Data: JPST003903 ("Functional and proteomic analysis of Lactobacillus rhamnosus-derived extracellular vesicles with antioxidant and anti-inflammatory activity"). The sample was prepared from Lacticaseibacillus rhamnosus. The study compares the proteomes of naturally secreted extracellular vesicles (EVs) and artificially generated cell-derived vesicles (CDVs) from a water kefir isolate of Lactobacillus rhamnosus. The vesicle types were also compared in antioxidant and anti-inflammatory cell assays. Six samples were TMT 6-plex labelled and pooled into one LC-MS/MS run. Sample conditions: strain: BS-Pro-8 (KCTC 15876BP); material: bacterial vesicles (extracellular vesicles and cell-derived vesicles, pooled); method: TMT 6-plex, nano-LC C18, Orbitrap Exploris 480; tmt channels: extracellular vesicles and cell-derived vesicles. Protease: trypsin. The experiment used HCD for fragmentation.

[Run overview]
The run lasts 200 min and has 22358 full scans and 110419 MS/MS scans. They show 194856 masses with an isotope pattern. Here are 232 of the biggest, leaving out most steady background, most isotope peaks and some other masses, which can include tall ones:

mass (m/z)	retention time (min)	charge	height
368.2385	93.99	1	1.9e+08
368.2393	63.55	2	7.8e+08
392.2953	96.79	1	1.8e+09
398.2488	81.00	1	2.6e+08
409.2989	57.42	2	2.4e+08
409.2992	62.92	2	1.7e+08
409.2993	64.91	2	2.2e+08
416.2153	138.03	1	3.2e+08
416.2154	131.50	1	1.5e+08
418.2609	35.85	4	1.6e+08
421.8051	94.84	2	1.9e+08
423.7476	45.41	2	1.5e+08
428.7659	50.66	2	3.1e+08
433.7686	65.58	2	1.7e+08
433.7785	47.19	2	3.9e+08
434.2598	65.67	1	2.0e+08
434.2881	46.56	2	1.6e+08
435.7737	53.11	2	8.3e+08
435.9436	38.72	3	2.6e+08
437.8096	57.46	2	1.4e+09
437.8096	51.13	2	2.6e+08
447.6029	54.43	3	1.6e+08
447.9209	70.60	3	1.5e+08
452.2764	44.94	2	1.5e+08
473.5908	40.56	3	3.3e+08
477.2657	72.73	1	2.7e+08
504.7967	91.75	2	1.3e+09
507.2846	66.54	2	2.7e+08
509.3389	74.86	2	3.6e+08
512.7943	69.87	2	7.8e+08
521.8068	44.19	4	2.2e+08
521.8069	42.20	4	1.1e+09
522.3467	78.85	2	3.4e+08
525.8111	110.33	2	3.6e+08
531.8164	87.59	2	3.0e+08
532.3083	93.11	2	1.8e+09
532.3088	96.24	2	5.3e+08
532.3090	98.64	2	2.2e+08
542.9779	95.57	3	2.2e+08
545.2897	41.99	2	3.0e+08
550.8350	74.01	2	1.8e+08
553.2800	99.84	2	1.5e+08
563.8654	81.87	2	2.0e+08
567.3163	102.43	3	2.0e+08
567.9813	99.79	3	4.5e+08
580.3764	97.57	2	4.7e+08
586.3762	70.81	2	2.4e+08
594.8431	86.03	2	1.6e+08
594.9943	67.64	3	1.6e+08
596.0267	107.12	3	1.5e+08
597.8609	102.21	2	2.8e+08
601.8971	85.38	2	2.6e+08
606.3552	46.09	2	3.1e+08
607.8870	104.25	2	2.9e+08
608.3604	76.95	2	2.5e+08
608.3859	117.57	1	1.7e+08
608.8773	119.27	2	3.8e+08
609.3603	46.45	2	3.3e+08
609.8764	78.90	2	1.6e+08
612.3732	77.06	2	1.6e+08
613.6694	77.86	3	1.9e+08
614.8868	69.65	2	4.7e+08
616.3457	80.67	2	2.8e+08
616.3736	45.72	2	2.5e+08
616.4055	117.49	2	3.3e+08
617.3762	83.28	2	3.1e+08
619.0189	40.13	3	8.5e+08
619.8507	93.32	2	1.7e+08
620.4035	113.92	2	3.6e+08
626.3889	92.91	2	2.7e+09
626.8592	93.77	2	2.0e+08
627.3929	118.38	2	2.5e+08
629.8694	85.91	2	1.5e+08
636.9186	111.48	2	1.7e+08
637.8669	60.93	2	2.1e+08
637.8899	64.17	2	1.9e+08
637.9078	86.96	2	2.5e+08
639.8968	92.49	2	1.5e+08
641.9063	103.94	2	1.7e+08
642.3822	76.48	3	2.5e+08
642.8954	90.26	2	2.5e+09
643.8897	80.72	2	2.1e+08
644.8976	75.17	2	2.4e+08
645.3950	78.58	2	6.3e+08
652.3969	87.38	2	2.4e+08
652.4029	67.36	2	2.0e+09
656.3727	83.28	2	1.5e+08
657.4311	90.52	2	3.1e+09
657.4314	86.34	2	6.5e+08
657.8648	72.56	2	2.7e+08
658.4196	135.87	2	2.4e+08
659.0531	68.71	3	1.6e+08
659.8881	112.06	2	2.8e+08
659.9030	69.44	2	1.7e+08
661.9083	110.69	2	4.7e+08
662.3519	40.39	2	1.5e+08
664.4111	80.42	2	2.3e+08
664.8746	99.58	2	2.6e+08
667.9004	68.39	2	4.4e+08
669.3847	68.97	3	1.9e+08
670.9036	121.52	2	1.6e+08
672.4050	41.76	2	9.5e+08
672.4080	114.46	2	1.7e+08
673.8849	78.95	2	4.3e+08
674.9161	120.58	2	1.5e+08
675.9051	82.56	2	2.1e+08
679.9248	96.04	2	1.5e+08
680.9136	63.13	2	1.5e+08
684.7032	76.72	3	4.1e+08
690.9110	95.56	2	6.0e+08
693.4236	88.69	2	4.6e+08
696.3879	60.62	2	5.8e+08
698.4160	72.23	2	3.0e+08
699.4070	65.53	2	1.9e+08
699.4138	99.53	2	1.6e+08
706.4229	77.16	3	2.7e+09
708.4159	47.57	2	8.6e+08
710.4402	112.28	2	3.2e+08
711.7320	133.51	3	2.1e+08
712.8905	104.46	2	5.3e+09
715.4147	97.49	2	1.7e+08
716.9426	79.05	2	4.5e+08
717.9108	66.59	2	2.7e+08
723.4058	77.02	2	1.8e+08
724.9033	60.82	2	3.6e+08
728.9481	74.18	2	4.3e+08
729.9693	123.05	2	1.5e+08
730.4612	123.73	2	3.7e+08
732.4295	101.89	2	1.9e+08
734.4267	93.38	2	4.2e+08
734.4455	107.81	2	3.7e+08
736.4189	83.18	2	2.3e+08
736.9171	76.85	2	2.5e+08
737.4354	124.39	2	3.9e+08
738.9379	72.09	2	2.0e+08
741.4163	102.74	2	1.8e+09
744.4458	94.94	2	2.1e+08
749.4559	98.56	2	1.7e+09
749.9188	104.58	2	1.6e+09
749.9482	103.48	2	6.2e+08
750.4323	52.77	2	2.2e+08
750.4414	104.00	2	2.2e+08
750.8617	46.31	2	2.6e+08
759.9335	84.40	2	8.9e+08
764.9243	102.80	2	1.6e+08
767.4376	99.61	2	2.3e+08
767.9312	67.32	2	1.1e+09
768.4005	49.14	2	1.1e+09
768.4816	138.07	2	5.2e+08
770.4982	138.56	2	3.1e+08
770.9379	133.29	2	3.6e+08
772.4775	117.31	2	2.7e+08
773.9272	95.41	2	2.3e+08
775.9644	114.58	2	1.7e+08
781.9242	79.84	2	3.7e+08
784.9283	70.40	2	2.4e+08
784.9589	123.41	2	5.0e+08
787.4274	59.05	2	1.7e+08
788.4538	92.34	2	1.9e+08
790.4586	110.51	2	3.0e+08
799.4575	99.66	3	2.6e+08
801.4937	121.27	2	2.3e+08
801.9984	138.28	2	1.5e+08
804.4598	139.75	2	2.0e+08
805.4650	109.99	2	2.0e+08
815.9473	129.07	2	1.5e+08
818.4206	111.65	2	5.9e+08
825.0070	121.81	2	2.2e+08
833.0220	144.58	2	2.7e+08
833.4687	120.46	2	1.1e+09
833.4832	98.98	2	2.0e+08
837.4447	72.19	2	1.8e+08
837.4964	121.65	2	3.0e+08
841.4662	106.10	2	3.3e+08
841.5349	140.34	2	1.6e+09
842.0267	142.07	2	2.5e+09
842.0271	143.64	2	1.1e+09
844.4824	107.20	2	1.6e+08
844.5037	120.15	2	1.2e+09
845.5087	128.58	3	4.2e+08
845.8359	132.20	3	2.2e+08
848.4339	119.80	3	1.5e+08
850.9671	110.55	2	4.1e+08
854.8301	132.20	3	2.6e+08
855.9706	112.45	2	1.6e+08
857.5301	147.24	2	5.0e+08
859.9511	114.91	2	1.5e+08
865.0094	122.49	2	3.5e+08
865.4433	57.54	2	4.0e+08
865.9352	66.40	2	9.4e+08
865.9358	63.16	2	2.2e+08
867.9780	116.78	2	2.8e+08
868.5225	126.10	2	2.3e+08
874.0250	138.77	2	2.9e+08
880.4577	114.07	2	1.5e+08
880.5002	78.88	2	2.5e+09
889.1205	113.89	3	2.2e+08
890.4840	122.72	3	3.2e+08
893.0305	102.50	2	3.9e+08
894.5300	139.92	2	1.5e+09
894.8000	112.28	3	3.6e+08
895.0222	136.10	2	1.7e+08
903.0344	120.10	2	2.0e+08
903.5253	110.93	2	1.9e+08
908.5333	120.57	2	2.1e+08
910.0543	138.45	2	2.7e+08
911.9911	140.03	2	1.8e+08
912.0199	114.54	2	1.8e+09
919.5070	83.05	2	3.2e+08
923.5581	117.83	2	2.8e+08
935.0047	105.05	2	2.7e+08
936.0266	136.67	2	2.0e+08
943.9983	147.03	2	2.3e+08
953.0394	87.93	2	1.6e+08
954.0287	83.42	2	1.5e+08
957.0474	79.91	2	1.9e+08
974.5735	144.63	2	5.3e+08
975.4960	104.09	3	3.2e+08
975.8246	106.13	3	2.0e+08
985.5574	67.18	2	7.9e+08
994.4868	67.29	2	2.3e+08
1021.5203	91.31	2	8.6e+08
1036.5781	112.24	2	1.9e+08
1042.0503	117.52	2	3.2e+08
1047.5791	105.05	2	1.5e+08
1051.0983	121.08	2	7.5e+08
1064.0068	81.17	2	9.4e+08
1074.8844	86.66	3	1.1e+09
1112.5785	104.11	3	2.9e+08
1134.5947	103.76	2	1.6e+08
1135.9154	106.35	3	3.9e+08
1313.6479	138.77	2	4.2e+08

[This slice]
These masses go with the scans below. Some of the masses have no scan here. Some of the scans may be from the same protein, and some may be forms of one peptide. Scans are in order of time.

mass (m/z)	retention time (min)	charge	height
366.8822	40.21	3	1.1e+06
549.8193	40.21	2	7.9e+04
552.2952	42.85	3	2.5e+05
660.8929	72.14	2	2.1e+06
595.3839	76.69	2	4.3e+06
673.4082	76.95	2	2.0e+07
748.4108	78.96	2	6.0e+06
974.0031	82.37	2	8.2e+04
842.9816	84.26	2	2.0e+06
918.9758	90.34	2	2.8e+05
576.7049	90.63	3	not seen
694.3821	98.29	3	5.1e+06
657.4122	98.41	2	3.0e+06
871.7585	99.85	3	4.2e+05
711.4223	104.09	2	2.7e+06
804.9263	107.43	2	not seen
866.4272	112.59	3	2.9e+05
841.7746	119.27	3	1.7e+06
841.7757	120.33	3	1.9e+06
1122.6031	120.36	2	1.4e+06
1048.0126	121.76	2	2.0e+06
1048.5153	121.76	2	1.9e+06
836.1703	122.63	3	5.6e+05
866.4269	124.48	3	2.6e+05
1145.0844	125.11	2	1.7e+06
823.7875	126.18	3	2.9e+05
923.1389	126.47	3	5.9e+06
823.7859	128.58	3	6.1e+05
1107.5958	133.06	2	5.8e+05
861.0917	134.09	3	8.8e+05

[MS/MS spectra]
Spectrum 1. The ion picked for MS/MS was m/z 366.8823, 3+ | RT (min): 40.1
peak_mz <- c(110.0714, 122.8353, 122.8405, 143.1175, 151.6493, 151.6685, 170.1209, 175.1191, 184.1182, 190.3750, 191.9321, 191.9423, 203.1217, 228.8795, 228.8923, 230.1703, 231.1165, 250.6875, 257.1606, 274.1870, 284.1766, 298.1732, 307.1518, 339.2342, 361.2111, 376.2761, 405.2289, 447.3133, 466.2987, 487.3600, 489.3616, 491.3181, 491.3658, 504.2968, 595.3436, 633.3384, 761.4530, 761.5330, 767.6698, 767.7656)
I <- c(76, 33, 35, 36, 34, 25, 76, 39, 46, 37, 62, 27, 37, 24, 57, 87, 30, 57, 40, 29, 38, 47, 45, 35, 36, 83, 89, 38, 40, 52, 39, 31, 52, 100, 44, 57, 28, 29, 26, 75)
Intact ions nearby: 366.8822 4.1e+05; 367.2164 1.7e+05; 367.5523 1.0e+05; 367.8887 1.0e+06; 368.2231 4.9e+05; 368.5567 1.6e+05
Fragment annotation:
* 175.12 = y1
* 274.19 = y2
* 405.23 = y3
* 504.30 = y4
* 633.34 = y5
* 184.12 = b1^2
* 466.30 = b2
* 595.34 = b3
* 298.17 = b3^2
* 257.16 = y2-NH3
* 339.23 = a1
* 110.07 = imm. H
* 230.17 = whole tag
Peptide: [TMT6plex]-HVEVMVR
Estimated confidence: 0.99

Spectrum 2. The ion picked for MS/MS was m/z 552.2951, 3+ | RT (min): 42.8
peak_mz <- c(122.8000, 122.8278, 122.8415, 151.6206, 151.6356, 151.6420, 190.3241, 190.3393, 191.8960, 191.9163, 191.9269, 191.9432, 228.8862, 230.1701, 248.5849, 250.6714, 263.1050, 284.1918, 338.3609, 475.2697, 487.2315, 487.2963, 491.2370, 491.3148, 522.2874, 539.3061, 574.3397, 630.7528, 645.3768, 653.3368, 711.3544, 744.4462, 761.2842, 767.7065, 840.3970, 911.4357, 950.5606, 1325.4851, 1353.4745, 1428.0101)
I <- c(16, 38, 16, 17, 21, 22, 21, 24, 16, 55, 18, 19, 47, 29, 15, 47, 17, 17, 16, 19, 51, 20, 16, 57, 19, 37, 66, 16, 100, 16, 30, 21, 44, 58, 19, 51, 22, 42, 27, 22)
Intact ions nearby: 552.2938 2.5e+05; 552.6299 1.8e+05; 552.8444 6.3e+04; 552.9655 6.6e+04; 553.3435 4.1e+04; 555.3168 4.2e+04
Fragment annotation:
* 539.31 = y4
* 711.35 = y6
* 840.40 = y7
* 911.44 = y8
* 475.27 = b3
* 574.34 = b4
* 645.38 = b5
* 744.45 = b6
* 230.17 = whole tag
Peptide: [TMT6plex]-ASSVAVAEGDHINR
Estimated confidence: 0.99

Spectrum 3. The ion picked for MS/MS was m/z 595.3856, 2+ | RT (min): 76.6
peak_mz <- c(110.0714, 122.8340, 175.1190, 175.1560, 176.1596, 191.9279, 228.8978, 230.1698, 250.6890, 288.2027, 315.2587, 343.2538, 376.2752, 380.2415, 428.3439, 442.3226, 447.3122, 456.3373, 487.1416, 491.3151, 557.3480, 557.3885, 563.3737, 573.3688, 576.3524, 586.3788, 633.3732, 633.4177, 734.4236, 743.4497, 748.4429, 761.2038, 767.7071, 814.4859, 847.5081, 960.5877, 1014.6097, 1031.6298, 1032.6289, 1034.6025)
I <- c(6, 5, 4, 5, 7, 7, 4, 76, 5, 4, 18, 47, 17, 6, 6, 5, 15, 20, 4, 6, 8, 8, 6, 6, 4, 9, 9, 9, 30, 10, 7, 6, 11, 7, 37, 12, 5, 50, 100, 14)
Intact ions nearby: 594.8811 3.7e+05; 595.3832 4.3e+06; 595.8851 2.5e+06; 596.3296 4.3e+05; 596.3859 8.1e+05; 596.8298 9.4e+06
Fragment annotation:
* 376.28 = y1
* 447.31 = y2
* 576.35 = y3
* 633.37 = y4
* 734.42 = y5
* 847.51 = y6
* 343.25 = b1
* 456.34 = b2
* 557.39 = b3
* 743.45 = b5
* 814.49 = b6
* 315.26 = a1
* 428.34 = a2
* 586.38 = prec-H2O^2
* 230.17 = whole tag
Peptide: [TMT6plex]-LLTGEAK[TMT6plex]
Estimated confidence: 0.95

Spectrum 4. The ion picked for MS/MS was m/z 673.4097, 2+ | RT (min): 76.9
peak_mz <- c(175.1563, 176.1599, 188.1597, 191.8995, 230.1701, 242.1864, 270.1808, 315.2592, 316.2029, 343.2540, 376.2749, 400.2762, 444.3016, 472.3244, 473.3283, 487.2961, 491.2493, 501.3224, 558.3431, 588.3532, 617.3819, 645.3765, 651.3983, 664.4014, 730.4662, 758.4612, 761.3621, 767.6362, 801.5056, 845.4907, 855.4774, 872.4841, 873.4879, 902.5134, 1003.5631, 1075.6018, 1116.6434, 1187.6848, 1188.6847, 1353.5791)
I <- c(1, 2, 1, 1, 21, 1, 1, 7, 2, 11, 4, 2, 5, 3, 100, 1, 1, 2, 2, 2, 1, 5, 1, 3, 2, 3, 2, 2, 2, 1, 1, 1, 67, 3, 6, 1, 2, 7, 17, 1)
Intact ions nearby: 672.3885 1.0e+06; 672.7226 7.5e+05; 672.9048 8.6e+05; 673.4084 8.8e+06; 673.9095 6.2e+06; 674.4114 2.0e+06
Fragment annotation:
* 376.27 = y1
* 473.33 = y2
* 588.35 = y3
* 845.49 = y6
* 902.51 = y7
* 1003.56 = y8
* 343.25 = b1
* 444.30 = b2
* 501.32 = b3
* 558.34 = b4
* 645.38 = b5
* 758.46 = b6
* 873.49 = b7
* 855.48 = b7-H2O
* 315.26 = a1
* 617.38 = a5
* 730.47 = a6
* 664.40 = prec-H2O^2
* 230.17 = whole tag
Peptide: [TMT6plex]-LTGGSIDPK[TMT6plex]
Estimated confidence: 0.99

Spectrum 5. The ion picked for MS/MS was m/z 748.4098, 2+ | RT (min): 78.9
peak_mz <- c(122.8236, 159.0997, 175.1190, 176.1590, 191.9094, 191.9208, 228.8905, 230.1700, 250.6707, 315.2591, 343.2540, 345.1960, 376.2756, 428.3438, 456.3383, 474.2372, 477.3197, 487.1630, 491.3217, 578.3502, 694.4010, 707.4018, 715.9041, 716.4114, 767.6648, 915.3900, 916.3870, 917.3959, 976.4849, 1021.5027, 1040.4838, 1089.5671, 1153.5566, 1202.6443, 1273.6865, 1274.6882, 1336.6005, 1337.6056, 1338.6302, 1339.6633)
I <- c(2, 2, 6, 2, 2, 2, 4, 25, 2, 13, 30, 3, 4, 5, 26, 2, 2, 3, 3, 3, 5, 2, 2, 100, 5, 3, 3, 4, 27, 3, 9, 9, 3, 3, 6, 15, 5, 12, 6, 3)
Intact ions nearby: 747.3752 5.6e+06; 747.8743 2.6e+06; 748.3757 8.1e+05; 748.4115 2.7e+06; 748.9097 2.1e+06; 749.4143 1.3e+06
Fragment annotation:
* 175.12 = y1
* 1040.48 = y10
* 1153.56 = y11
* 343.25 = b1
* 456.34 = b2
* 976.48 = y10-CH4SO
* 1089.57 = y11-CH4SO
* 315.26 = a1
* 428.34 = a2
* 716.41 = prec-CH4SO^2
* 230.17 = whole tag
Peptide: [TMT6plex]-IIPAGTGM[Oxidation]ATYR
Estimated confidence: 0.90

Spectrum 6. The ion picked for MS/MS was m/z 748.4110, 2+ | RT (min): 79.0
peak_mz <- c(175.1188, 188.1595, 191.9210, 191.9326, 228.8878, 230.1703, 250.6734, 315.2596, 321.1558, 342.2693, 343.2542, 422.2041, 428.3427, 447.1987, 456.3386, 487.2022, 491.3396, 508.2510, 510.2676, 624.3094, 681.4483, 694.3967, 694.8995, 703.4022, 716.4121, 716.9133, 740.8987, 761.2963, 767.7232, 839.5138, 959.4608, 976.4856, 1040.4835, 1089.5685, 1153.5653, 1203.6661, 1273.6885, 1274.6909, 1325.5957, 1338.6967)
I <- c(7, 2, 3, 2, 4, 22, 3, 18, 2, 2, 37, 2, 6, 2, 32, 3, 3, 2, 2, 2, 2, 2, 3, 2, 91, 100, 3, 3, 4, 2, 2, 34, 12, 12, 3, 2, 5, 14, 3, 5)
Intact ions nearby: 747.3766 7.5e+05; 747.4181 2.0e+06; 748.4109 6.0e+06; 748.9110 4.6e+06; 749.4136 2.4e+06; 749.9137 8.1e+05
Same precursor as scan 5 and at about the same time. Shared peaks include scan 5's b1, b2, y1, y10 and y11.
Fragment annotation:
* 175.12 = y1
* 510.27 = y4
* 1040.48 = y10
* 1153.57 = y11
* 343.25 = b1
* 456.34 = b2
* 681.45 = b5
* 839.51 = b7
* 321.16 = y2-NH3
* 422.20 = y3-NH3
* 976.49 = y10-CH4SO
* 1089.57 = y11-CH4SO
* 315.26 = a1
* 428.34 = a2
* 716.41 = prec-CH4SO^2
* 230.17 = whole tag
* 716.91 = prec-CH4SO^2 M+1
Peptide: [TMT6plex]-IIPAGTGM[Oxidation]ATYR
Estimated confidence: 0.99

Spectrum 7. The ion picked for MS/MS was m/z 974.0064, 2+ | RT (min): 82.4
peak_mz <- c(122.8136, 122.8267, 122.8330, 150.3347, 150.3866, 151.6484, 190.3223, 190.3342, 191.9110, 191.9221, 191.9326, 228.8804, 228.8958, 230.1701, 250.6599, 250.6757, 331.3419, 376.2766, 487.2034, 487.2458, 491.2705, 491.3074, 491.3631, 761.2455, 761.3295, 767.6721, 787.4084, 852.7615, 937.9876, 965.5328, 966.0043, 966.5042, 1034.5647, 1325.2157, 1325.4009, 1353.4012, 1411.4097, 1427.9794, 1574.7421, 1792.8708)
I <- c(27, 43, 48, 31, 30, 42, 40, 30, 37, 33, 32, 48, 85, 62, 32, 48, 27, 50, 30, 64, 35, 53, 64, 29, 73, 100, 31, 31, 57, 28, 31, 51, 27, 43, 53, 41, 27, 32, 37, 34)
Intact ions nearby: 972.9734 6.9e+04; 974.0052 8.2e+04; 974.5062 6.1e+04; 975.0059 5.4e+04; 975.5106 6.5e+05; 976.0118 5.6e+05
Fragment annotation: nothing assigned
Peptide: unknown

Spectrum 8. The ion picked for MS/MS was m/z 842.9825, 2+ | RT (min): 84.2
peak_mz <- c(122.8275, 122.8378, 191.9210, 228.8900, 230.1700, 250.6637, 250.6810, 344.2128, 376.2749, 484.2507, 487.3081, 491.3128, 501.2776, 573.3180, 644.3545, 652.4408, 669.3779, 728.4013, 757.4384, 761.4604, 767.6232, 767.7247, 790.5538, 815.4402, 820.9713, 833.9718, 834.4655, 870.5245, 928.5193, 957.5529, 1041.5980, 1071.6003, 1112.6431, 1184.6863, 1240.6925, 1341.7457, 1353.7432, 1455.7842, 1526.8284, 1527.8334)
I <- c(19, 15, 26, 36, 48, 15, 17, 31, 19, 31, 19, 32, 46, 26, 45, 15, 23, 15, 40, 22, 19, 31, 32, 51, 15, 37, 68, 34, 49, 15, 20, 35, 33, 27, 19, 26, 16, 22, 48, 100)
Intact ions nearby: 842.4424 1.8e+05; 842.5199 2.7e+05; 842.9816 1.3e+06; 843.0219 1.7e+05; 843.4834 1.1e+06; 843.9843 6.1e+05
Fragment annotation:
* 501.28 = y5
* 728.40 = y8
* 815.44 = y9
* 928.52 = y10
* 1041.60 = y11
* 1112.64 = y12
* 1240.69 = y13
* 1341.75 = y14
* 344.21 = b1
* 573.32 = b3
* 644.35 = b4
* 757.44 = b5
* 870.52 = b6
* 957.55 = b7
* 1071.60 = b9
* 1184.69 = b10
* 484.25 = y5-NH3
* 833.97 = prec-H2O^2
* 834.47 = prec-NH3^2
* 230.17 = whole tag
Peptide: [TMT6plex]-NTQAIISGGIPATGR
Estimated confidence: 0.99

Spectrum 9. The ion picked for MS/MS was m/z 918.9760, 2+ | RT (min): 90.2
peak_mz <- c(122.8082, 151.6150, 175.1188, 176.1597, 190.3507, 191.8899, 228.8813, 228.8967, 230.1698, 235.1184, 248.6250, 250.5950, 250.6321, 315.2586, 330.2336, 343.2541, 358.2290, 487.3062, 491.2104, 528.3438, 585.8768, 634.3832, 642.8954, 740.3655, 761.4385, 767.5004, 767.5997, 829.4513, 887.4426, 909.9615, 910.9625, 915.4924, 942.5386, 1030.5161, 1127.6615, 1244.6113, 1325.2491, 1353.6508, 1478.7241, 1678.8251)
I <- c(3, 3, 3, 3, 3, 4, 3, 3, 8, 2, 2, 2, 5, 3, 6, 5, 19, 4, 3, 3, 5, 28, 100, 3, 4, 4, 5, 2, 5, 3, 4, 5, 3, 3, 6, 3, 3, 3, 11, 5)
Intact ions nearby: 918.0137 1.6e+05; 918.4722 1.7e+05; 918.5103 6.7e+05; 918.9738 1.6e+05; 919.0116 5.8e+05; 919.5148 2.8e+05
Fragment annotation:
* 175.12 = y1
* 915.49 = y8
* 1030.52 = y9
* 1244.61 = y11
* 1478.72 = y13
* 358.23 = b1
* 330.23 = a1
* 909.96 = prec-NH3^2
* 230.17 = whole tag
Peptide: [TMT6plex]-QPHVDDLAEELANR selected as M+1
Estimated confidence: 0.80

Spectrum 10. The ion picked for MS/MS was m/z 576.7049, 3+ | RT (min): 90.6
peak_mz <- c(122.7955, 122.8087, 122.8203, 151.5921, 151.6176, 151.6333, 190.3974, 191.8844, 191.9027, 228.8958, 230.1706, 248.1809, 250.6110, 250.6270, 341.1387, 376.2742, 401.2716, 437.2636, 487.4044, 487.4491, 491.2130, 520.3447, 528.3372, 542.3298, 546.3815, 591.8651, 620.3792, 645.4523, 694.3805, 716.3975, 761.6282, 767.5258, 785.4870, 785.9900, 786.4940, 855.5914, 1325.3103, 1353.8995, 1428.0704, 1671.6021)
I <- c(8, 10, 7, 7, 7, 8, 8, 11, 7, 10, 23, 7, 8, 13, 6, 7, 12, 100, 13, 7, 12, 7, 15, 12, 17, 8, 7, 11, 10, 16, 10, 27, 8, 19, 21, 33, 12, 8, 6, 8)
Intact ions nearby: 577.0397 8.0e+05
Fragment annotation:
* 376.27 = y1
* 546.38 = y3
* 645.45 = y4
* 855.59 = y6
* 437.26 = b4^2
* 542.33 = b6^2
* 591.87 = b7^2
* 620.38 = b8^2
* 230.17 = whole tag
Peptide: [TMT6plex]-GK[TMT6plex]NDPLVGLK[TMT6plex]
Estimated confidence: 0.98

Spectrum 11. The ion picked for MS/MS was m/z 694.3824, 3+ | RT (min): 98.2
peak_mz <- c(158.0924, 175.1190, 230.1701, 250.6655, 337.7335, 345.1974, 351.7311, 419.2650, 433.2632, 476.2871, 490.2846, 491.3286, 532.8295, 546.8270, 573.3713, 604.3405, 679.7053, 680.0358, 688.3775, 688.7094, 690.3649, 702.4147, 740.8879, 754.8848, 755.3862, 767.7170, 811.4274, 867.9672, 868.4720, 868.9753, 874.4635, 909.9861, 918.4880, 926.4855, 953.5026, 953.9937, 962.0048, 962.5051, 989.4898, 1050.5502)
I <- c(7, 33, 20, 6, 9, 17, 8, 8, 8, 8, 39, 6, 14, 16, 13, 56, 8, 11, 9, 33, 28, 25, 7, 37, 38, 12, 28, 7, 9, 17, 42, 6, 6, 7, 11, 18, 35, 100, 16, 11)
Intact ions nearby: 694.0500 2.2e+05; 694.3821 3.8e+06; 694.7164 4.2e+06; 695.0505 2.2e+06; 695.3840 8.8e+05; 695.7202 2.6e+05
Fragment annotation:
* 175.12 = y1
* 573.37 = y5
* 702.41 = y6
* 874.46 = y8
* 989.49 = y9
* 868.98 = y13^2
* 345.20 = b1
* 351.73 = b2^2
* 433.26 = b3^2
* 490.28 = b4^2
* 546.83 = b5^2
* 604.34 = b6^2
* 690.36 = b8^2
* 754.88 = b9^2
* 811.43 = b10^2
* 867.97 = b11^2
* 918.49 = b12^2
* 158.09 = y1-NH3
* 909.99 = b12-NH3^2
* 688.38 = prec-H2O^3
* 688.71 = prec-NH3^3
* 230.17 = whole tag
* 755.39 = b9^2 M+1
* 868.47 = b11^2 M+1
Peptide: [TMT6plex]-DK[TMT6plex]YNLDGDELLTAR
Estimated confidence: 0.99

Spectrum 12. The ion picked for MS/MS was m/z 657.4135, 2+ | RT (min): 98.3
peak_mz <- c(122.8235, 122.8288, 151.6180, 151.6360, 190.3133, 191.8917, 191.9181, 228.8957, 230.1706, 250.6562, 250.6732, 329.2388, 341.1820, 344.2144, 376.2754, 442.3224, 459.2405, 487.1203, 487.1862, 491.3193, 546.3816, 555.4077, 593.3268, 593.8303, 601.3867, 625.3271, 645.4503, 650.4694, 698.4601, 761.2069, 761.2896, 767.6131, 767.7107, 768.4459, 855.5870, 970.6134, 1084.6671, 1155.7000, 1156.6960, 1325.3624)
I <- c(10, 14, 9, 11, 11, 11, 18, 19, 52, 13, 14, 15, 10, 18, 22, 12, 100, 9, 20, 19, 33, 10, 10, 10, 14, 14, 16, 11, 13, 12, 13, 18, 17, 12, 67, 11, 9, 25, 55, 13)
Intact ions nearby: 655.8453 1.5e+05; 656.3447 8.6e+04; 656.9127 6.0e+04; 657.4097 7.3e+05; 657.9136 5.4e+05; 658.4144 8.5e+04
Compared with scan 10, this peptide measures about 414.28 Da lighter. The peaks in common include scan 10's y1, y3, y4 and y6.
Fragment annotation:
* 376.28 = y1
* 546.38 = y3
* 645.45 = y4
* 855.59 = y6
* 970.61 = y7
* 344.21 = b1
* 459.24 = b2
* 768.45 = b5
* 230.17 = whole tag
Peptide: [TMT6plex]-NDPLVGLK[TMT6plex]
Estimated confidence: 0.99

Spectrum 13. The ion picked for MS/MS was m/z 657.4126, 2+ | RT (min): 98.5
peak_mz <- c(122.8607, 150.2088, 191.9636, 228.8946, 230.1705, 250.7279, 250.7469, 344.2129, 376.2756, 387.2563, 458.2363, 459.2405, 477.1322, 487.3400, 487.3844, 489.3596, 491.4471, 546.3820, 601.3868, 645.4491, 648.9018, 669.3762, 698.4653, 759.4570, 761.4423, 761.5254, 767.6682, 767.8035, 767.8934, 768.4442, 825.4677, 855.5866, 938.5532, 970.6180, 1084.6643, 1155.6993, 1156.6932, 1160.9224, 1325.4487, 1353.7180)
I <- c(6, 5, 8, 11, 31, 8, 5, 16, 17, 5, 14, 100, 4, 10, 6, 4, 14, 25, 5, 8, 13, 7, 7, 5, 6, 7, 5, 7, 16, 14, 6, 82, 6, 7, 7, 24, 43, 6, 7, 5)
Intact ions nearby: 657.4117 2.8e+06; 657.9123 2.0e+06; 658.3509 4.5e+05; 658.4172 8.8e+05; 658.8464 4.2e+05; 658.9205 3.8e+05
The same precursor as scan 12 and at about the same time. The peaks in common include that scan's b1, b2, b5, y1, y3, y4, y6 and y7.
Fragment annotation:
* 376.28 = y1
* 489.36 = y2
* 546.38 = y3
* 645.45 = y4
* 855.59 = y6
* 970.62 = y7
* 344.21 = b1
* 459.24 = b2
* 669.38 = b4
* 768.44 = b5
* 825.47 = b6
* 938.55 = b7
* 648.90 = prec-NH3^2
* 230.17 = whole tag
Peptide: [TMT6plex]-NDPLVGLK[TMT6plex]
Estimated confidence: 0.99

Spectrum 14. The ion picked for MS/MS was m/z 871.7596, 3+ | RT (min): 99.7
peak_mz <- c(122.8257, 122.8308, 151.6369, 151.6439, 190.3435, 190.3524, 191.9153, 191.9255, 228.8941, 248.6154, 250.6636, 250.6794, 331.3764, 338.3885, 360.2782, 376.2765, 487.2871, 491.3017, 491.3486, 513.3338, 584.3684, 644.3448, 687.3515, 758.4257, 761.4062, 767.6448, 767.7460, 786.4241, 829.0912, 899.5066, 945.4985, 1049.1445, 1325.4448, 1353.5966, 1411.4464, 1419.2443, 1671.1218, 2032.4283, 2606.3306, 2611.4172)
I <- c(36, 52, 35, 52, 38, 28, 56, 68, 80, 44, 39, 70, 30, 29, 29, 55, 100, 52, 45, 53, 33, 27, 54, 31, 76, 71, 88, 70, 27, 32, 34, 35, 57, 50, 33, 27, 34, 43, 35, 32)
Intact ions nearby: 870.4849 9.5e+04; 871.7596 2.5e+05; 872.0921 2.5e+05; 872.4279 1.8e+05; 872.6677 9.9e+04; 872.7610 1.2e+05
Fragment annotation:
* 376.28 = y1
* 513.33 = y2
* 584.37 = y3
* 687.35 = b5
* 786.42 = b6
* 899.51 = b7
* 945.50 = y6-CH4SO
* 758.43 = a6
Peptide: [TMT6plex]-ADEAAVIDM[Oxidation]NDTLM[Oxidation]DYAHK[TMT6plex]
Estimated confidence: 0.90

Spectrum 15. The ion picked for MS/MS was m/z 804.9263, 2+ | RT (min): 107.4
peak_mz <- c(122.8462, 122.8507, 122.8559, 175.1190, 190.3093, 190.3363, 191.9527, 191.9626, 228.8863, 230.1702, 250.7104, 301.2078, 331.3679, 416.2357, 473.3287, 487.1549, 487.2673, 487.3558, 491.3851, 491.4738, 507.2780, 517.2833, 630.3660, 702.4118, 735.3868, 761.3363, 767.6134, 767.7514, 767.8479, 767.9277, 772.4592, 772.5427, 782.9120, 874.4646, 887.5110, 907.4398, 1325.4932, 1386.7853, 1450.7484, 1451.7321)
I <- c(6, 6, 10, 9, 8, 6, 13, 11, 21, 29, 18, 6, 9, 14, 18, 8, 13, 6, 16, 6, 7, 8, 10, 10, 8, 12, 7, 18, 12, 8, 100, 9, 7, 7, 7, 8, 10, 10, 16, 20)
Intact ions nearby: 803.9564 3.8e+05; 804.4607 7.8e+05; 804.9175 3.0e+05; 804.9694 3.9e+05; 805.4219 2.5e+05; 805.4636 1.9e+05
Compared with scan 11, this peptide measures about 472.29 Da lighter. Recurring here: scan 11's y1, y6 and y8.
Fragment annotation:
* 175.12 = y1
* 702.41 = y6
* 874.46 = y8
* 507.28 = b2
* 735.39 = b4
* 907.44 = b6
* 230.17 = whole tag
Peptide: [TMT6plex]-YNLDGDELLTAR
Estimated confidence: 0.90

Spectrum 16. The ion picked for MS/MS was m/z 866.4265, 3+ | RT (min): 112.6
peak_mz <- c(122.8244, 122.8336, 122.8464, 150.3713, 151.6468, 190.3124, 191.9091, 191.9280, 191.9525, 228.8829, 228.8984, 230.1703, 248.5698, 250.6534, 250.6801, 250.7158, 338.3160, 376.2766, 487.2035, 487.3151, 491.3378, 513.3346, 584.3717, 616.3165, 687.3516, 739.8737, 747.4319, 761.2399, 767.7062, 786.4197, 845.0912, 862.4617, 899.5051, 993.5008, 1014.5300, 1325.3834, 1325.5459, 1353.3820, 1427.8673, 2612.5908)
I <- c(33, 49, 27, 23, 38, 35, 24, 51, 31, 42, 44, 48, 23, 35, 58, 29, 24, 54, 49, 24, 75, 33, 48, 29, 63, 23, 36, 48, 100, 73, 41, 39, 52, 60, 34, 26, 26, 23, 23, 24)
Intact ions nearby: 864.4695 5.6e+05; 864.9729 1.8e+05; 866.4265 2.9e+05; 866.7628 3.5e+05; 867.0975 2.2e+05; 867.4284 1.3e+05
Compared with scan 14, the neutral mass is about 16.00 Da lighter. Recurring here: scan 14's b5, b6, b7, y1, y2 and y3.
Fragment annotation:
* 376.28 = y1
* 513.33 = y2
* 584.37 = y3
* 747.43 = y4
* 862.46 = y5
* 993.50 = y6
* 616.32 = b4
* 687.35 = b5
* 786.42 = b6
* 899.51 = b7
* 1014.53 = b8
* 845.09 = prec-CH4SO^3
* 230.17 = whole tag
Peptide: [TMT6plex]-ADEAAVIDM[Oxidation]NDTLMDYAHK[TMT6plex]
Estimated confidence: 0.95

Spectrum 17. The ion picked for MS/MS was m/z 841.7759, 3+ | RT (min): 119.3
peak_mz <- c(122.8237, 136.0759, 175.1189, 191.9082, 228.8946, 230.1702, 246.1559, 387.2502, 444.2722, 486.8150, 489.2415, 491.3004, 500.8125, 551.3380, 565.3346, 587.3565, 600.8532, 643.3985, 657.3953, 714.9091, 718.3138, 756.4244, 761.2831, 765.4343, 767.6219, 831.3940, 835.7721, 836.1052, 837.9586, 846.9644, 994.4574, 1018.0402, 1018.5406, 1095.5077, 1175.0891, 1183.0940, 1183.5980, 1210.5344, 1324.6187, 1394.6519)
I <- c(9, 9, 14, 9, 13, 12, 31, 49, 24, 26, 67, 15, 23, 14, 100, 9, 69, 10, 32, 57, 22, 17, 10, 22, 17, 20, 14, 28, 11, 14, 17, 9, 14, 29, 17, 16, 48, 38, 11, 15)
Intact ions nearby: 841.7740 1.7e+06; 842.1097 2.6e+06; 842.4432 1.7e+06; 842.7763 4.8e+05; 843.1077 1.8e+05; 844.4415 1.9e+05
Fragment annotation:
* 175.12 = y1
* 246.16 = y2
* 489.24 = y5
* 718.31 = y7
* 831.39 = y8
* 994.46 = y9
* 1095.51 = y10
* 1210.53 = y11
* 1394.65 = y13
* 387.25 = b3^2
* 444.27 = b4^2
* 500.81 = b5^2
* 565.33 = b6^2
* 600.85 = b7^2
* 657.40 = b8^2
* 714.91 = b9^2
* 765.43 = b10^2
* 846.96 = b11^2
* 1018.04 = b14^2
* 756.42 = b10-H2O^2
* 837.96 = b11-H2O^2
* 835.77 = prec-H2O^3
* 836.11 = prec-NH3^3
* 136.08 = imm. Y
* 230.17 = whole tag
* 1018.54 = b14^2 M+1
Peptide: [TMT6plex]-AK[TMT6plex]DNLEAIDTYLNDGGEAR
Estimated confidence: 0.99

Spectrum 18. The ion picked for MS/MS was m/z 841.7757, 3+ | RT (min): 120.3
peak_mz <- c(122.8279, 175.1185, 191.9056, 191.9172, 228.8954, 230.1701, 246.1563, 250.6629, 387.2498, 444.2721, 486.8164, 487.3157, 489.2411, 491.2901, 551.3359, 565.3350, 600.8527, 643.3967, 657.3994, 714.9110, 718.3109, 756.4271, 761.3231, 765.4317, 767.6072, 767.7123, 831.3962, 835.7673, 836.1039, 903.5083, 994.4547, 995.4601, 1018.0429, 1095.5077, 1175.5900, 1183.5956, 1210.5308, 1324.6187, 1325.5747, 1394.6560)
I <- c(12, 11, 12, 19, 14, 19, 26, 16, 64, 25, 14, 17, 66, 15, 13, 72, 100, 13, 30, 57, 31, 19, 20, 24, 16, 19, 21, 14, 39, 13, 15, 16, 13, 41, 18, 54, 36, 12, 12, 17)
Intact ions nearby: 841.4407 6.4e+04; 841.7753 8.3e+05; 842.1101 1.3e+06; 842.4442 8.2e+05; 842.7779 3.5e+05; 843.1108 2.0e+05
Same precursor as scan 17. Shared peaks include that scan's y2, y5, y7, y8, y9, y10, y11 and y13.
Fragment annotation:
* 175.12 = y1
* 246.16 = y2
* 489.24 = y5
* 718.31 = y7
* 831.40 = y8
* 994.45 = y9
* 1095.51 = y10
* 1210.53 = y11
* 1394.66 = y13
* 387.25 = b3^2
* 444.27 = b4^2
* 565.34 = b6^2
* 600.85 = b7^2
* 657.40 = b8^2
* 714.91 = b9^2
* 765.43 = b10^2
* 903.51 = b12^2
* 1018.04 = b14^2
* 756.43 = b10-H2O^2
* 835.77 = prec-H2O^3
* 836.10 = prec-NH3^3
* 230.17 = whole tag
* 995.46 = y9 M+1
Peptide: [TMT6plex]-AK[TMT6plex]DNLEAIDTYLNDGGEAR
Estimated confidence: 0.99

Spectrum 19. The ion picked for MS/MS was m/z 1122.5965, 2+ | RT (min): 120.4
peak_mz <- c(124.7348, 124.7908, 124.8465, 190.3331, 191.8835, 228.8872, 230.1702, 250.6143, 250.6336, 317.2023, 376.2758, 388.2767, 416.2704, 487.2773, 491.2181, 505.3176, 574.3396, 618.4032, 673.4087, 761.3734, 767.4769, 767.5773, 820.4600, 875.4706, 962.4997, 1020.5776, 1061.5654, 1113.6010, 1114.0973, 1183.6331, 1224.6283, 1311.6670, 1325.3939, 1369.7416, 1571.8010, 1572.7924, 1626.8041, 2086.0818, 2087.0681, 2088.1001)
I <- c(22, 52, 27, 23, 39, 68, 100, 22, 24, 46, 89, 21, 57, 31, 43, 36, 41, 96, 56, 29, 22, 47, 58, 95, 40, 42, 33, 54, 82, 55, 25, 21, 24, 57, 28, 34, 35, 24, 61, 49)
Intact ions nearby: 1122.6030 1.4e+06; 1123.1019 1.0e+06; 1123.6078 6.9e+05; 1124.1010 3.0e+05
Fragment annotation:
* 376.28 = y1
* 505.32 = y2
* 618.40 = y3
* 820.46 = y5
* 1020.58 = y7
* 1183.63 = y8
* 1369.74 = y10
* 1571.80 = y12
* 317.20 = b1
* 416.27 = b2
* 574.34 = b4
* 673.41 = b5
* 875.47 = b7
* 962.50 = b8
* 1061.57 = b9
* 1224.63 = b10
* 1311.67 = b11
* 1626.80 = b14
* 388.28 = a2
* 1113.60 = prec-H2O^2
* 1114.10 = prec-NH3^2
* 230.17 = whole tag
* 1572.79 = y12 M+1
Peptide: [TMT6plex]-SVGTVSDSVYSISDIEK[TMT6plex]
Estimated confidence: 0.90

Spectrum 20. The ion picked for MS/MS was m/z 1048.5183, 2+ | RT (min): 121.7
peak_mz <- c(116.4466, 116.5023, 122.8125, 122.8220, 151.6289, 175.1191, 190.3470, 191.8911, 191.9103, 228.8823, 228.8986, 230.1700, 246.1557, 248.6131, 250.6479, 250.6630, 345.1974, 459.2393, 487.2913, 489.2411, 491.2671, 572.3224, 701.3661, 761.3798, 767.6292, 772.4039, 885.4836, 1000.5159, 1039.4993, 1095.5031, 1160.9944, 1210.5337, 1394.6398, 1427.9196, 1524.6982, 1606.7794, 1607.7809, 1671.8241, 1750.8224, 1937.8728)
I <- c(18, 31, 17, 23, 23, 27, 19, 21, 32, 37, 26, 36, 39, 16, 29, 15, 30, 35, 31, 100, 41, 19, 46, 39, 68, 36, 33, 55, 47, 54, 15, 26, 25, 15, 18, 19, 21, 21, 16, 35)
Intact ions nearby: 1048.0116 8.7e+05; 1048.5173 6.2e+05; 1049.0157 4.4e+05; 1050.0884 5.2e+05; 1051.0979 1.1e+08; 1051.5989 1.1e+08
Fragment annotation:
* 175.12 = y1
* 246.16 = y2
* 489.24 = y5
* 1095.50 = y10
* 1210.53 = y11
* 1750.82 = y16
* 345.20 = b1
* 459.24 = b2
* 572.32 = b3
* 701.37 = b4
* 772.40 = b5
* 885.48 = b6
* 1000.52 = b7
* 1606.78 = b12
* 1039.50 = prec-NH3^2
* 230.17 = whole tag
* 1607.78 = b12 M+1
Peptide: [TMT6plex]-DNLEAIDTYLNDGGEAR selected as M+1
Estimated confidence: 0.99

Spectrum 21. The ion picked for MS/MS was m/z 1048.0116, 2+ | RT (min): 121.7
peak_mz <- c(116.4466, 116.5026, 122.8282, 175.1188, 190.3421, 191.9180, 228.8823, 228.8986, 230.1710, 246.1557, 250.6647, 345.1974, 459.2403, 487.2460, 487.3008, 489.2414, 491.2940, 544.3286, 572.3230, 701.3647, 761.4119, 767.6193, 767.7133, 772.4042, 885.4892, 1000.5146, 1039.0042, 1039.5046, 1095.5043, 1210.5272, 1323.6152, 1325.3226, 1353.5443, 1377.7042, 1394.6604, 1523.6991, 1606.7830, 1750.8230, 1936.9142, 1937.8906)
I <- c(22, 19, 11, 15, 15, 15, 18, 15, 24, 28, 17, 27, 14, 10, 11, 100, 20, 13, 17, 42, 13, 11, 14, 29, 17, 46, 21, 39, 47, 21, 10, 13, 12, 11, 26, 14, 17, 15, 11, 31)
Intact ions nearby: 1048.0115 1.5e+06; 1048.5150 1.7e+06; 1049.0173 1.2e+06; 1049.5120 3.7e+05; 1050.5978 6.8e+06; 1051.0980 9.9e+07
Against scan 18, this peptide measures about 428.30 Da lighter. Recurring here: that scan's y1, y2, y5, y10, y11 and y13.
Fragment annotation:
* 175.12 = y1
* 246.16 = y2
* 489.24 = y5
* 1095.50 = y10
* 1210.53 = y11
* 1323.62 = y12
* 1394.66 = y13
* 1523.70 = y14
* 1750.82 = y16
* 345.20 = b1
* 459.24 = b2
* 572.32 = b3
* 701.36 = b4
* 772.40 = b5
* 885.49 = b6
* 1000.51 = b7
* 1377.70 = b10
* 1606.78 = b12
* 544.33 = a3
* 1039.00 = prec-H2O^2
* 1039.50 = prec-NH3^2
* 230.17 = whole tag
Peptide: [TMT6plex]-DNLEAIDTYLNDGGEAR
Estimated confidence: 0.99

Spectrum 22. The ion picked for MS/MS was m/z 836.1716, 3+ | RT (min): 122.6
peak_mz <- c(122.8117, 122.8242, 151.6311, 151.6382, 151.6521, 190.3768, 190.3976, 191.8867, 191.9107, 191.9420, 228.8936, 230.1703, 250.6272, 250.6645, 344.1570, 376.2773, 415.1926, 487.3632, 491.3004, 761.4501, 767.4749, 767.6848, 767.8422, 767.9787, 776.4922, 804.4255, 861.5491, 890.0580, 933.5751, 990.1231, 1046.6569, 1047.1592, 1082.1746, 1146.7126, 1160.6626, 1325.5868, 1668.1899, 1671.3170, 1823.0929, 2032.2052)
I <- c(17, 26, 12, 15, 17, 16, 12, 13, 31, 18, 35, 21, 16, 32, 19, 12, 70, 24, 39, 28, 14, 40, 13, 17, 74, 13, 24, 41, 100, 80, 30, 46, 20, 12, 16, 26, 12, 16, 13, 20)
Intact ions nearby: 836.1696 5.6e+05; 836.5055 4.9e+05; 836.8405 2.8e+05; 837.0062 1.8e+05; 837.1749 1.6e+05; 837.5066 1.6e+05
Fragment annotation:
* 376.28 = y1
* 776.49 = y13^2
* 861.55 = y15^2
* 890.06 = y16^2
* 933.58 = y17^2
* 990.12 = y18^2
* 1046.66 = y19^2
* 1082.17 = y20^2
* 344.16 = b3
* 415.19 = b4
* 767.98 = y13-NH3^2
* 230.17 = whole tag
* 1047.16 = y19^2 M+1
Peptide: NTQAIISGGIPATGRPVLLGITK[TMT6plex]
Estimated confidence: 0.90

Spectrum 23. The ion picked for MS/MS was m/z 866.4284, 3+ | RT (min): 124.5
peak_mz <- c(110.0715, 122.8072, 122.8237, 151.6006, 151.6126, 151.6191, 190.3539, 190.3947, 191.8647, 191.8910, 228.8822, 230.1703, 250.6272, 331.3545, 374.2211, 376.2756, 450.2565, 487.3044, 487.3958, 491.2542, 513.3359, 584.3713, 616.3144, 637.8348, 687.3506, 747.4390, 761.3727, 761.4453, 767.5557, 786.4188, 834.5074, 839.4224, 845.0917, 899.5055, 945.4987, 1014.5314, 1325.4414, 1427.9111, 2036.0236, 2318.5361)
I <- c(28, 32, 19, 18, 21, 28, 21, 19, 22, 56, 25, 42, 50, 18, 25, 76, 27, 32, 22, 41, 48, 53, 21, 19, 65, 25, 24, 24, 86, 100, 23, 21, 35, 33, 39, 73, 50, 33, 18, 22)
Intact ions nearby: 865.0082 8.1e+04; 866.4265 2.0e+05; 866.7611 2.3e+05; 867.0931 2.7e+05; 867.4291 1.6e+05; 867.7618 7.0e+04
The same precursor as scan 16, but 12 min later. A modification may sit on another residue here, which would move the fragments between the two sites. Shared peaks include scan 16's b5, b6, b7, b8, y1, y2, y3 and y4.
Fragment annotation:
* 376.28 = y1
* 513.34 = y2
* 584.37 = y3
* 747.44 = y4
* 374.22 = y4^2
* 616.31 = b4
* 687.35 = b5
* 786.42 = b6
* 899.51 = b7
* 1014.53 = b8
* 945.50 = y6-CH4SO
* 845.09 = prec-CH4SO^3
* 110.07 = imm. H
* 230.17 = whole tag
Peptide: [TMT6plex]-ADEAAVIDMNDTLM[Oxidation]DYAHK[TMT6plex]
Estimated confidence: 0.75
Alternative assignments: [TMT6plex]-ADEAAVIDM[Oxidation]NDTLMDYAHK[TMT6plex] - 0.25

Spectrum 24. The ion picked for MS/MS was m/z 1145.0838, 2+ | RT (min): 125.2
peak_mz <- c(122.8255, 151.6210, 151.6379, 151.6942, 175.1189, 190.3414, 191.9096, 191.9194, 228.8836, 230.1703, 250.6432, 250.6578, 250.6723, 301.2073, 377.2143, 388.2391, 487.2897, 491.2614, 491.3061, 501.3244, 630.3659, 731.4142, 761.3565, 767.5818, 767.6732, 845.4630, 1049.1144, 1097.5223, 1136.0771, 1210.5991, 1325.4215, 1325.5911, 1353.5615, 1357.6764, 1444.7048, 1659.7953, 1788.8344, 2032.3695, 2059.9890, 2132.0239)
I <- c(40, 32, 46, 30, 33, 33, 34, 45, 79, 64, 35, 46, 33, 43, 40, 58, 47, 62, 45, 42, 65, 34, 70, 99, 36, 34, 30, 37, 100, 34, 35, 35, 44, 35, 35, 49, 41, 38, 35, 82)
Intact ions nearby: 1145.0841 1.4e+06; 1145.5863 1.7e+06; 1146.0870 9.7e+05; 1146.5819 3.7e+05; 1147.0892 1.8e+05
Fragment annotation:
* 175.12 = y1
* 377.21 = y3
* 1097.52 = y10
* 1210.60 = y11
* 1357.68 = y12
* 1444.70 = y13
* 1659.80 = y15
* 1788.83 = y16
* 301.21 = b1
* 388.24 = b2
* 501.32 = b3
* 630.37 = b4
* 731.41 = b5
* 845.46 = b6
* 1136.08 = prec-H2O^2
* 230.17 = whole tag
Peptide: [TMT6plex]-ASLETNSFLSAASFQETTR
Estimated confidence: 0.99

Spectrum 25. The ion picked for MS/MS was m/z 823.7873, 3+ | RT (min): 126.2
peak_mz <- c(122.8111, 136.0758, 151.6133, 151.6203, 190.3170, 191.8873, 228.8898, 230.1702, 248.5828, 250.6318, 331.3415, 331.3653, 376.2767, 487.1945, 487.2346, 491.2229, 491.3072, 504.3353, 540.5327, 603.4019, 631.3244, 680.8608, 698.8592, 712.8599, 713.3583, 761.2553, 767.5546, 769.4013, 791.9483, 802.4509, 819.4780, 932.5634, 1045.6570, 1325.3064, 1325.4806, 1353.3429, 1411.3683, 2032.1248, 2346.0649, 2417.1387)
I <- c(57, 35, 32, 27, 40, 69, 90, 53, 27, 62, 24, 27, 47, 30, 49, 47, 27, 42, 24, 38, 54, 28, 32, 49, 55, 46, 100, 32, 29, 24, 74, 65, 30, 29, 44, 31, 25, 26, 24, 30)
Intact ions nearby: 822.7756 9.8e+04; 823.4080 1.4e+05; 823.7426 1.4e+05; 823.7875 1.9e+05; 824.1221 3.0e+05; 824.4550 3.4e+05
Fragment annotation:
* 376.28 = y1
* 504.34 = y2
* 603.40 = y3
* 819.48 = y5
* 932.56 = y6
* 1045.66 = y7
* 631.32 = b9^2
* 712.86 = b10^2
* 769.40 = b11^2
* 802.45 = y5-NH3
* 136.08 = imm. Y
* 230.17 = whole tag
* 713.36 = b10^2 M+1
Peptide: [TMT6plex]-VRDVM[Oxidation]ATENYLLSEVQK[TMT6plex]
Estimated confidence: 0.90

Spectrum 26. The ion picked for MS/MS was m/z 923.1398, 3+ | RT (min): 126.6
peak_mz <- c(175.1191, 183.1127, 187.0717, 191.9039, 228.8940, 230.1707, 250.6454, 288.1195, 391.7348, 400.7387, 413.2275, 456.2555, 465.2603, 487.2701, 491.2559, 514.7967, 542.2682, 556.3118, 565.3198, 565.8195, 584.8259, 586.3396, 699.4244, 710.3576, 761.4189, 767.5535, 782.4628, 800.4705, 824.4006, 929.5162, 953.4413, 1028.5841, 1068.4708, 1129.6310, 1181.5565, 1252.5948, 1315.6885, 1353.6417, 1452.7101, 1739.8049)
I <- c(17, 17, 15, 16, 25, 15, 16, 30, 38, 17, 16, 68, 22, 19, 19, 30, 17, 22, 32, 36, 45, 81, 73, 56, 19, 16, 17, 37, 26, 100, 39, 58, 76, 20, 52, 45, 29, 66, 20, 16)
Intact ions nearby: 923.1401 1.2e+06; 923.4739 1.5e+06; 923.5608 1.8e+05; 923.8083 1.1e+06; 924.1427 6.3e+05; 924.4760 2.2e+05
Fragment annotation:
* 175.12 = y1
* 413.23 = y3
* 542.27 = y4
* 710.36 = y6
* 824.40 = y7
* 953.44 = y8
* 1068.47 = y9
* 1181.56 = y10
* 1252.59 = y11
* 1353.64 = y12
* 1452.71 = y13
* 487.27 = b3
* 586.34 = b4
* 699.42 = b5
* 800.47 = b6
* 929.52 = b7
* 1028.58 = b8
* 1129.63 = b9
* 1315.69 = b11
* 782.46 = b6-H2O
* 187.07 = int. GE
* 288.12 = int. TGE
* 230.17 = whole tag
Peptide: [TMT6plex]-GEAVITEVTGEVTAIDENPAEHTR
Estimated confidence: 0.99

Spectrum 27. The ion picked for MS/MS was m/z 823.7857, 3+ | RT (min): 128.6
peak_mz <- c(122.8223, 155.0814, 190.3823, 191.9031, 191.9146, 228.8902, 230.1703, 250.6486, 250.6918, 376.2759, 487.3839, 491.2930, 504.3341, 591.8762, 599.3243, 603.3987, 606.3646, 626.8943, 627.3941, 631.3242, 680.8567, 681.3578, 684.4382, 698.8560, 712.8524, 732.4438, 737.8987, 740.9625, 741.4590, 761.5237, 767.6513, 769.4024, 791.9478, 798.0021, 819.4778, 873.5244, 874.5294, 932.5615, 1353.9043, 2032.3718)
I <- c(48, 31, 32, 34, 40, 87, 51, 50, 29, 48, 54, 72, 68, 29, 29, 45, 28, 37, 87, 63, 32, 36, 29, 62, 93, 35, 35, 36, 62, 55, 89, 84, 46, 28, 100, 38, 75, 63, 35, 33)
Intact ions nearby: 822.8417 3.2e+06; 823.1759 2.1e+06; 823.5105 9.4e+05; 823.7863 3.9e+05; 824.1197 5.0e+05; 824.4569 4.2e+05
Same precursor as scan 25, but 2 min later. The peaks in common include that scan's b9^2, b10^2, b11^2, y1, y2, y3, y5 and y6.
Fragment annotation:
* 376.28 = y1
* 504.33 = y2
* 603.40 = y3
* 732.44 = y4
* 819.48 = y5
* 932.56 = y6
* 631.32 = b9^2
* 712.85 = b10^2
* 769.40 = b11^2
* 230.17 = whole tag
Peptide: [TMT6plex]-VRDVM[Oxidation]ATENYLLSEVQK[TMT6plex]
Estimated confidence: 0.99

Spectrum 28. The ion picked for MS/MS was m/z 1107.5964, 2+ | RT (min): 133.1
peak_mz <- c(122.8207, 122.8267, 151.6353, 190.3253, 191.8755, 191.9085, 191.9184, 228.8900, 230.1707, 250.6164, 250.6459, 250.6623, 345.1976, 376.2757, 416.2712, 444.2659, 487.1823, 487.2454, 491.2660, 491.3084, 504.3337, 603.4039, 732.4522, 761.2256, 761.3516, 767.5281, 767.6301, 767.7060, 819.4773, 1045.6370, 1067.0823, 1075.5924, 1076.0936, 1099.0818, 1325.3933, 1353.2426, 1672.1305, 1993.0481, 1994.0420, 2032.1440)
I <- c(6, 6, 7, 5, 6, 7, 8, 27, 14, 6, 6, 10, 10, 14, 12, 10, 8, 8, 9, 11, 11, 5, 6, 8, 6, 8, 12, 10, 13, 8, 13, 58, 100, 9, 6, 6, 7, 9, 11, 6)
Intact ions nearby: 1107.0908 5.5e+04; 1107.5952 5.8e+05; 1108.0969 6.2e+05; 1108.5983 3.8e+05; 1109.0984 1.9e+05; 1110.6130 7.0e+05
Against scan 27, the neutral mass is about 255.16 Da lighter. The peaks in common include scan 27's y1, y2, y3, y4 and y5.
Fragment annotation:
* 376.28 = y1
* 504.33 = y2
* 603.40 = y3
* 732.45 = y4
* 819.48 = y5
* 1045.64 = y7
* 345.20 = b1
* 444.27 = b2
* 416.27 = a2
* 1075.59 = prec-CH4SO^2
* 1099.08 = prec-NH3^2
* 230.17 = whole tag
* 1076.09 = prec-CH4SO^2 M+1
Peptide: [TMT6plex]-DVM[Oxidation]ATENYLLSEVQK[TMT6plex]
Estimated confidence: 0.99

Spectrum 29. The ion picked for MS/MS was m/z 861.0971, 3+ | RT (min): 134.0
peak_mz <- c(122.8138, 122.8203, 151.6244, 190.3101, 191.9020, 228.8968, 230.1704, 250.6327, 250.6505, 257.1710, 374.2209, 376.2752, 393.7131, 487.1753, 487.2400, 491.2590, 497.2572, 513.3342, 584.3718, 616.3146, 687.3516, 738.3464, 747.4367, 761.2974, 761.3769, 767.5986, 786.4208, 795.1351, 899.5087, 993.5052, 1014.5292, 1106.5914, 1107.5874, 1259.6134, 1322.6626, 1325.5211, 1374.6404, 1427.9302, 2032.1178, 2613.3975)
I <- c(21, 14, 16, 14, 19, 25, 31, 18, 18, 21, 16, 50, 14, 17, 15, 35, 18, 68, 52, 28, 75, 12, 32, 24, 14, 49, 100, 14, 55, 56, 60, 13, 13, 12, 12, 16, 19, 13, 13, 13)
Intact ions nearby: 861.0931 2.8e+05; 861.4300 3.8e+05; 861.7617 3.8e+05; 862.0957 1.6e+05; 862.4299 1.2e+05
Against scan 16, the neutral mass is about 15.99 Da lighter. Shared peaks include scan 16's b6, b7, b8, y1, y2, y3, y4 and y6.
Fragment annotation:
* 376.28 = y1
* 513.33 = y2
* 257.17 = y2^2
* 584.37 = y3
* 747.44 = y4
* 374.22 = y4^2
* 993.51 = y6
* 497.26 = y6^2
* 1106.59 = y7
* 1322.66 = y9
* 616.31 = b4
* 687.35 = b5
* 786.42 = b6
* 899.51 = b7
* 1014.53 = b8
* 1259.61 = b10
* 1374.64 = b11
* 230.17 = whole tag
* 1107.59 = y7 M+1
Peptide: [TMT6plex]-ADEAAVIDMNDTLMDYAHK[TMT6plex]
Estimated confidence: 0.99

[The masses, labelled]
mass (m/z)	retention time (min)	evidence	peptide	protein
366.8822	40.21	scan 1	[TMT6plex]-HVEVMVR	rpoC
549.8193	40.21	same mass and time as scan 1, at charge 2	[TMT6plex]-HVEVMVR	rpoC
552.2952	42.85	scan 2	[TMT6plex]-ASSVAVAEGDHINR	rpoC
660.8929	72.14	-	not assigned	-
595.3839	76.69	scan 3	[TMT6plex]-LLTGEAK[TMT6plex]	UPF0298 protein BWR10_06335 (A0A2A5L9I3)
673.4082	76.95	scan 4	[TMT6plex]-LTGGSIDPK[TMT6plex]	rpoC
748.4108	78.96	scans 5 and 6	[TMT6plex]-IIPAGTGM[Oxidation]ATYR	rpoC
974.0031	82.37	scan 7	not assigned	-
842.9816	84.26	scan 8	[TMT6plex]-NTQAIISGGIPATGR	rpoC
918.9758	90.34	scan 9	[TMT6plex]-QPHVDDLAEELANR selected as M+1 (uncertain)	Uncharacterized protein (A0A508ZB56), if the peptide is right
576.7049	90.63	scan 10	[TMT6plex]-GK[TMT6plex]NDPLVGLK[TMT6plex]	rpoC
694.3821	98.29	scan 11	[TMT6plex]-DK[TMT6plex]YNLDGDELLTAR	Uncharacterized protein (A0A508ZB56)
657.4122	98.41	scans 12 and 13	[TMT6plex]-NDPLVGLK[TMT6plex]	rpoC
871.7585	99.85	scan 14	[TMT6plex]-ADEAAVIDM[Oxidation]NDTLM[Oxidation]DYAHK[TMT6plex]	Uncharacterized protein (A0A508ZB56)
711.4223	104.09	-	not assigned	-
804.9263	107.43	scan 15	[TMT6plex]-YNLDGDELLTAR	Uncharacterized protein (A0A508ZB56)
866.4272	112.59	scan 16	[TMT6plex]-ADEAAVIDM[Oxidation]NDTLMDYAHK[TMT6plex]	Uncharacterized protein (A0A508ZB56)
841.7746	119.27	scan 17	[TMT6plex]-AK[TMT6plex]DNLEAIDTYLNDGGEAR	Uncharacterized protein (A0A508ZB56)
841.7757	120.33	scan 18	[TMT6plex]-AK[TMT6plex]DNLEAIDTYLNDGGEAR	Uncharacterized protein (A0A508ZB56)
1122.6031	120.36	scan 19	[TMT6plex]-SVGTVSDSVYSISDIEK[TMT6plex]	rpoC
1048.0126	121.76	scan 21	[TMT6plex]-DNLEAIDTYLNDGGEAR	Uncharacterized protein (A0A508ZB56)
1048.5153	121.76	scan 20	[TMT6plex]-DNLEAIDTYLNDGGEAR selected as M+1	Uncharacterized protein (A0A508ZB56)
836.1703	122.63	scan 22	NTQAIISGGIPATGRPVLLGITK[TMT6plex]	rpoC
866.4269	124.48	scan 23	[TMT6plex]-ADEAAVIDMNDTLM[Oxidation]DYAHK[TMT6plex] (site uncertain)	Uncharacterized protein (A0A508ZB56)
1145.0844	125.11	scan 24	[TMT6plex]-ASLETNSFLSAASFQETTR	rpoC
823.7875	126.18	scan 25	[TMT6plex]-VRDVM[Oxidation]ATENYLLSEVQK[TMT6plex]	rpoC
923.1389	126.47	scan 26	[TMT6plex]-GEAVITEVTGEVTAIDENPAEHTR	rpoC
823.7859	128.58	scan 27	[TMT6plex]-VRDVM[Oxidation]ATENYLLSEVQK[TMT6plex]	rpoC
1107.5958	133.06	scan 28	[TMT6plex]-DVM[Oxidation]ATENYLLSEVQK[TMT6plex]	rpoC
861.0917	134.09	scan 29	[TMT6plex]-ADEAAVIDMNDTLMDYAHK[TMT6plex]	Uncharacterized protein (A0A508ZB56)

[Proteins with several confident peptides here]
- Scans 1, 2, 4, 5, 6, 8, 10, 12, 13, 19, 22, 24, 25, 26, 27 and 28: 13 peptides of DNA-directed RNA polymerase subunit beta' (rpoC, A0A508ZAW6). These scans cover residues 968-991, 1009-1022, 1026-1034, 1039-1055, 1068-1074, 1105-1146, 1155-1164, 1172-1183 and 1189-1205 of its 1220 residues.
- Scans 11, 14, 15, 16, 17, 18, 20, 21, 23 and 29: 5 peptides of Uncharacterized protein (E6L36_07355, A0A508ZB56). These scans cover residues 7-25, 41-59 and 72-85 of its 108 residues. Scan 9 may belong here too.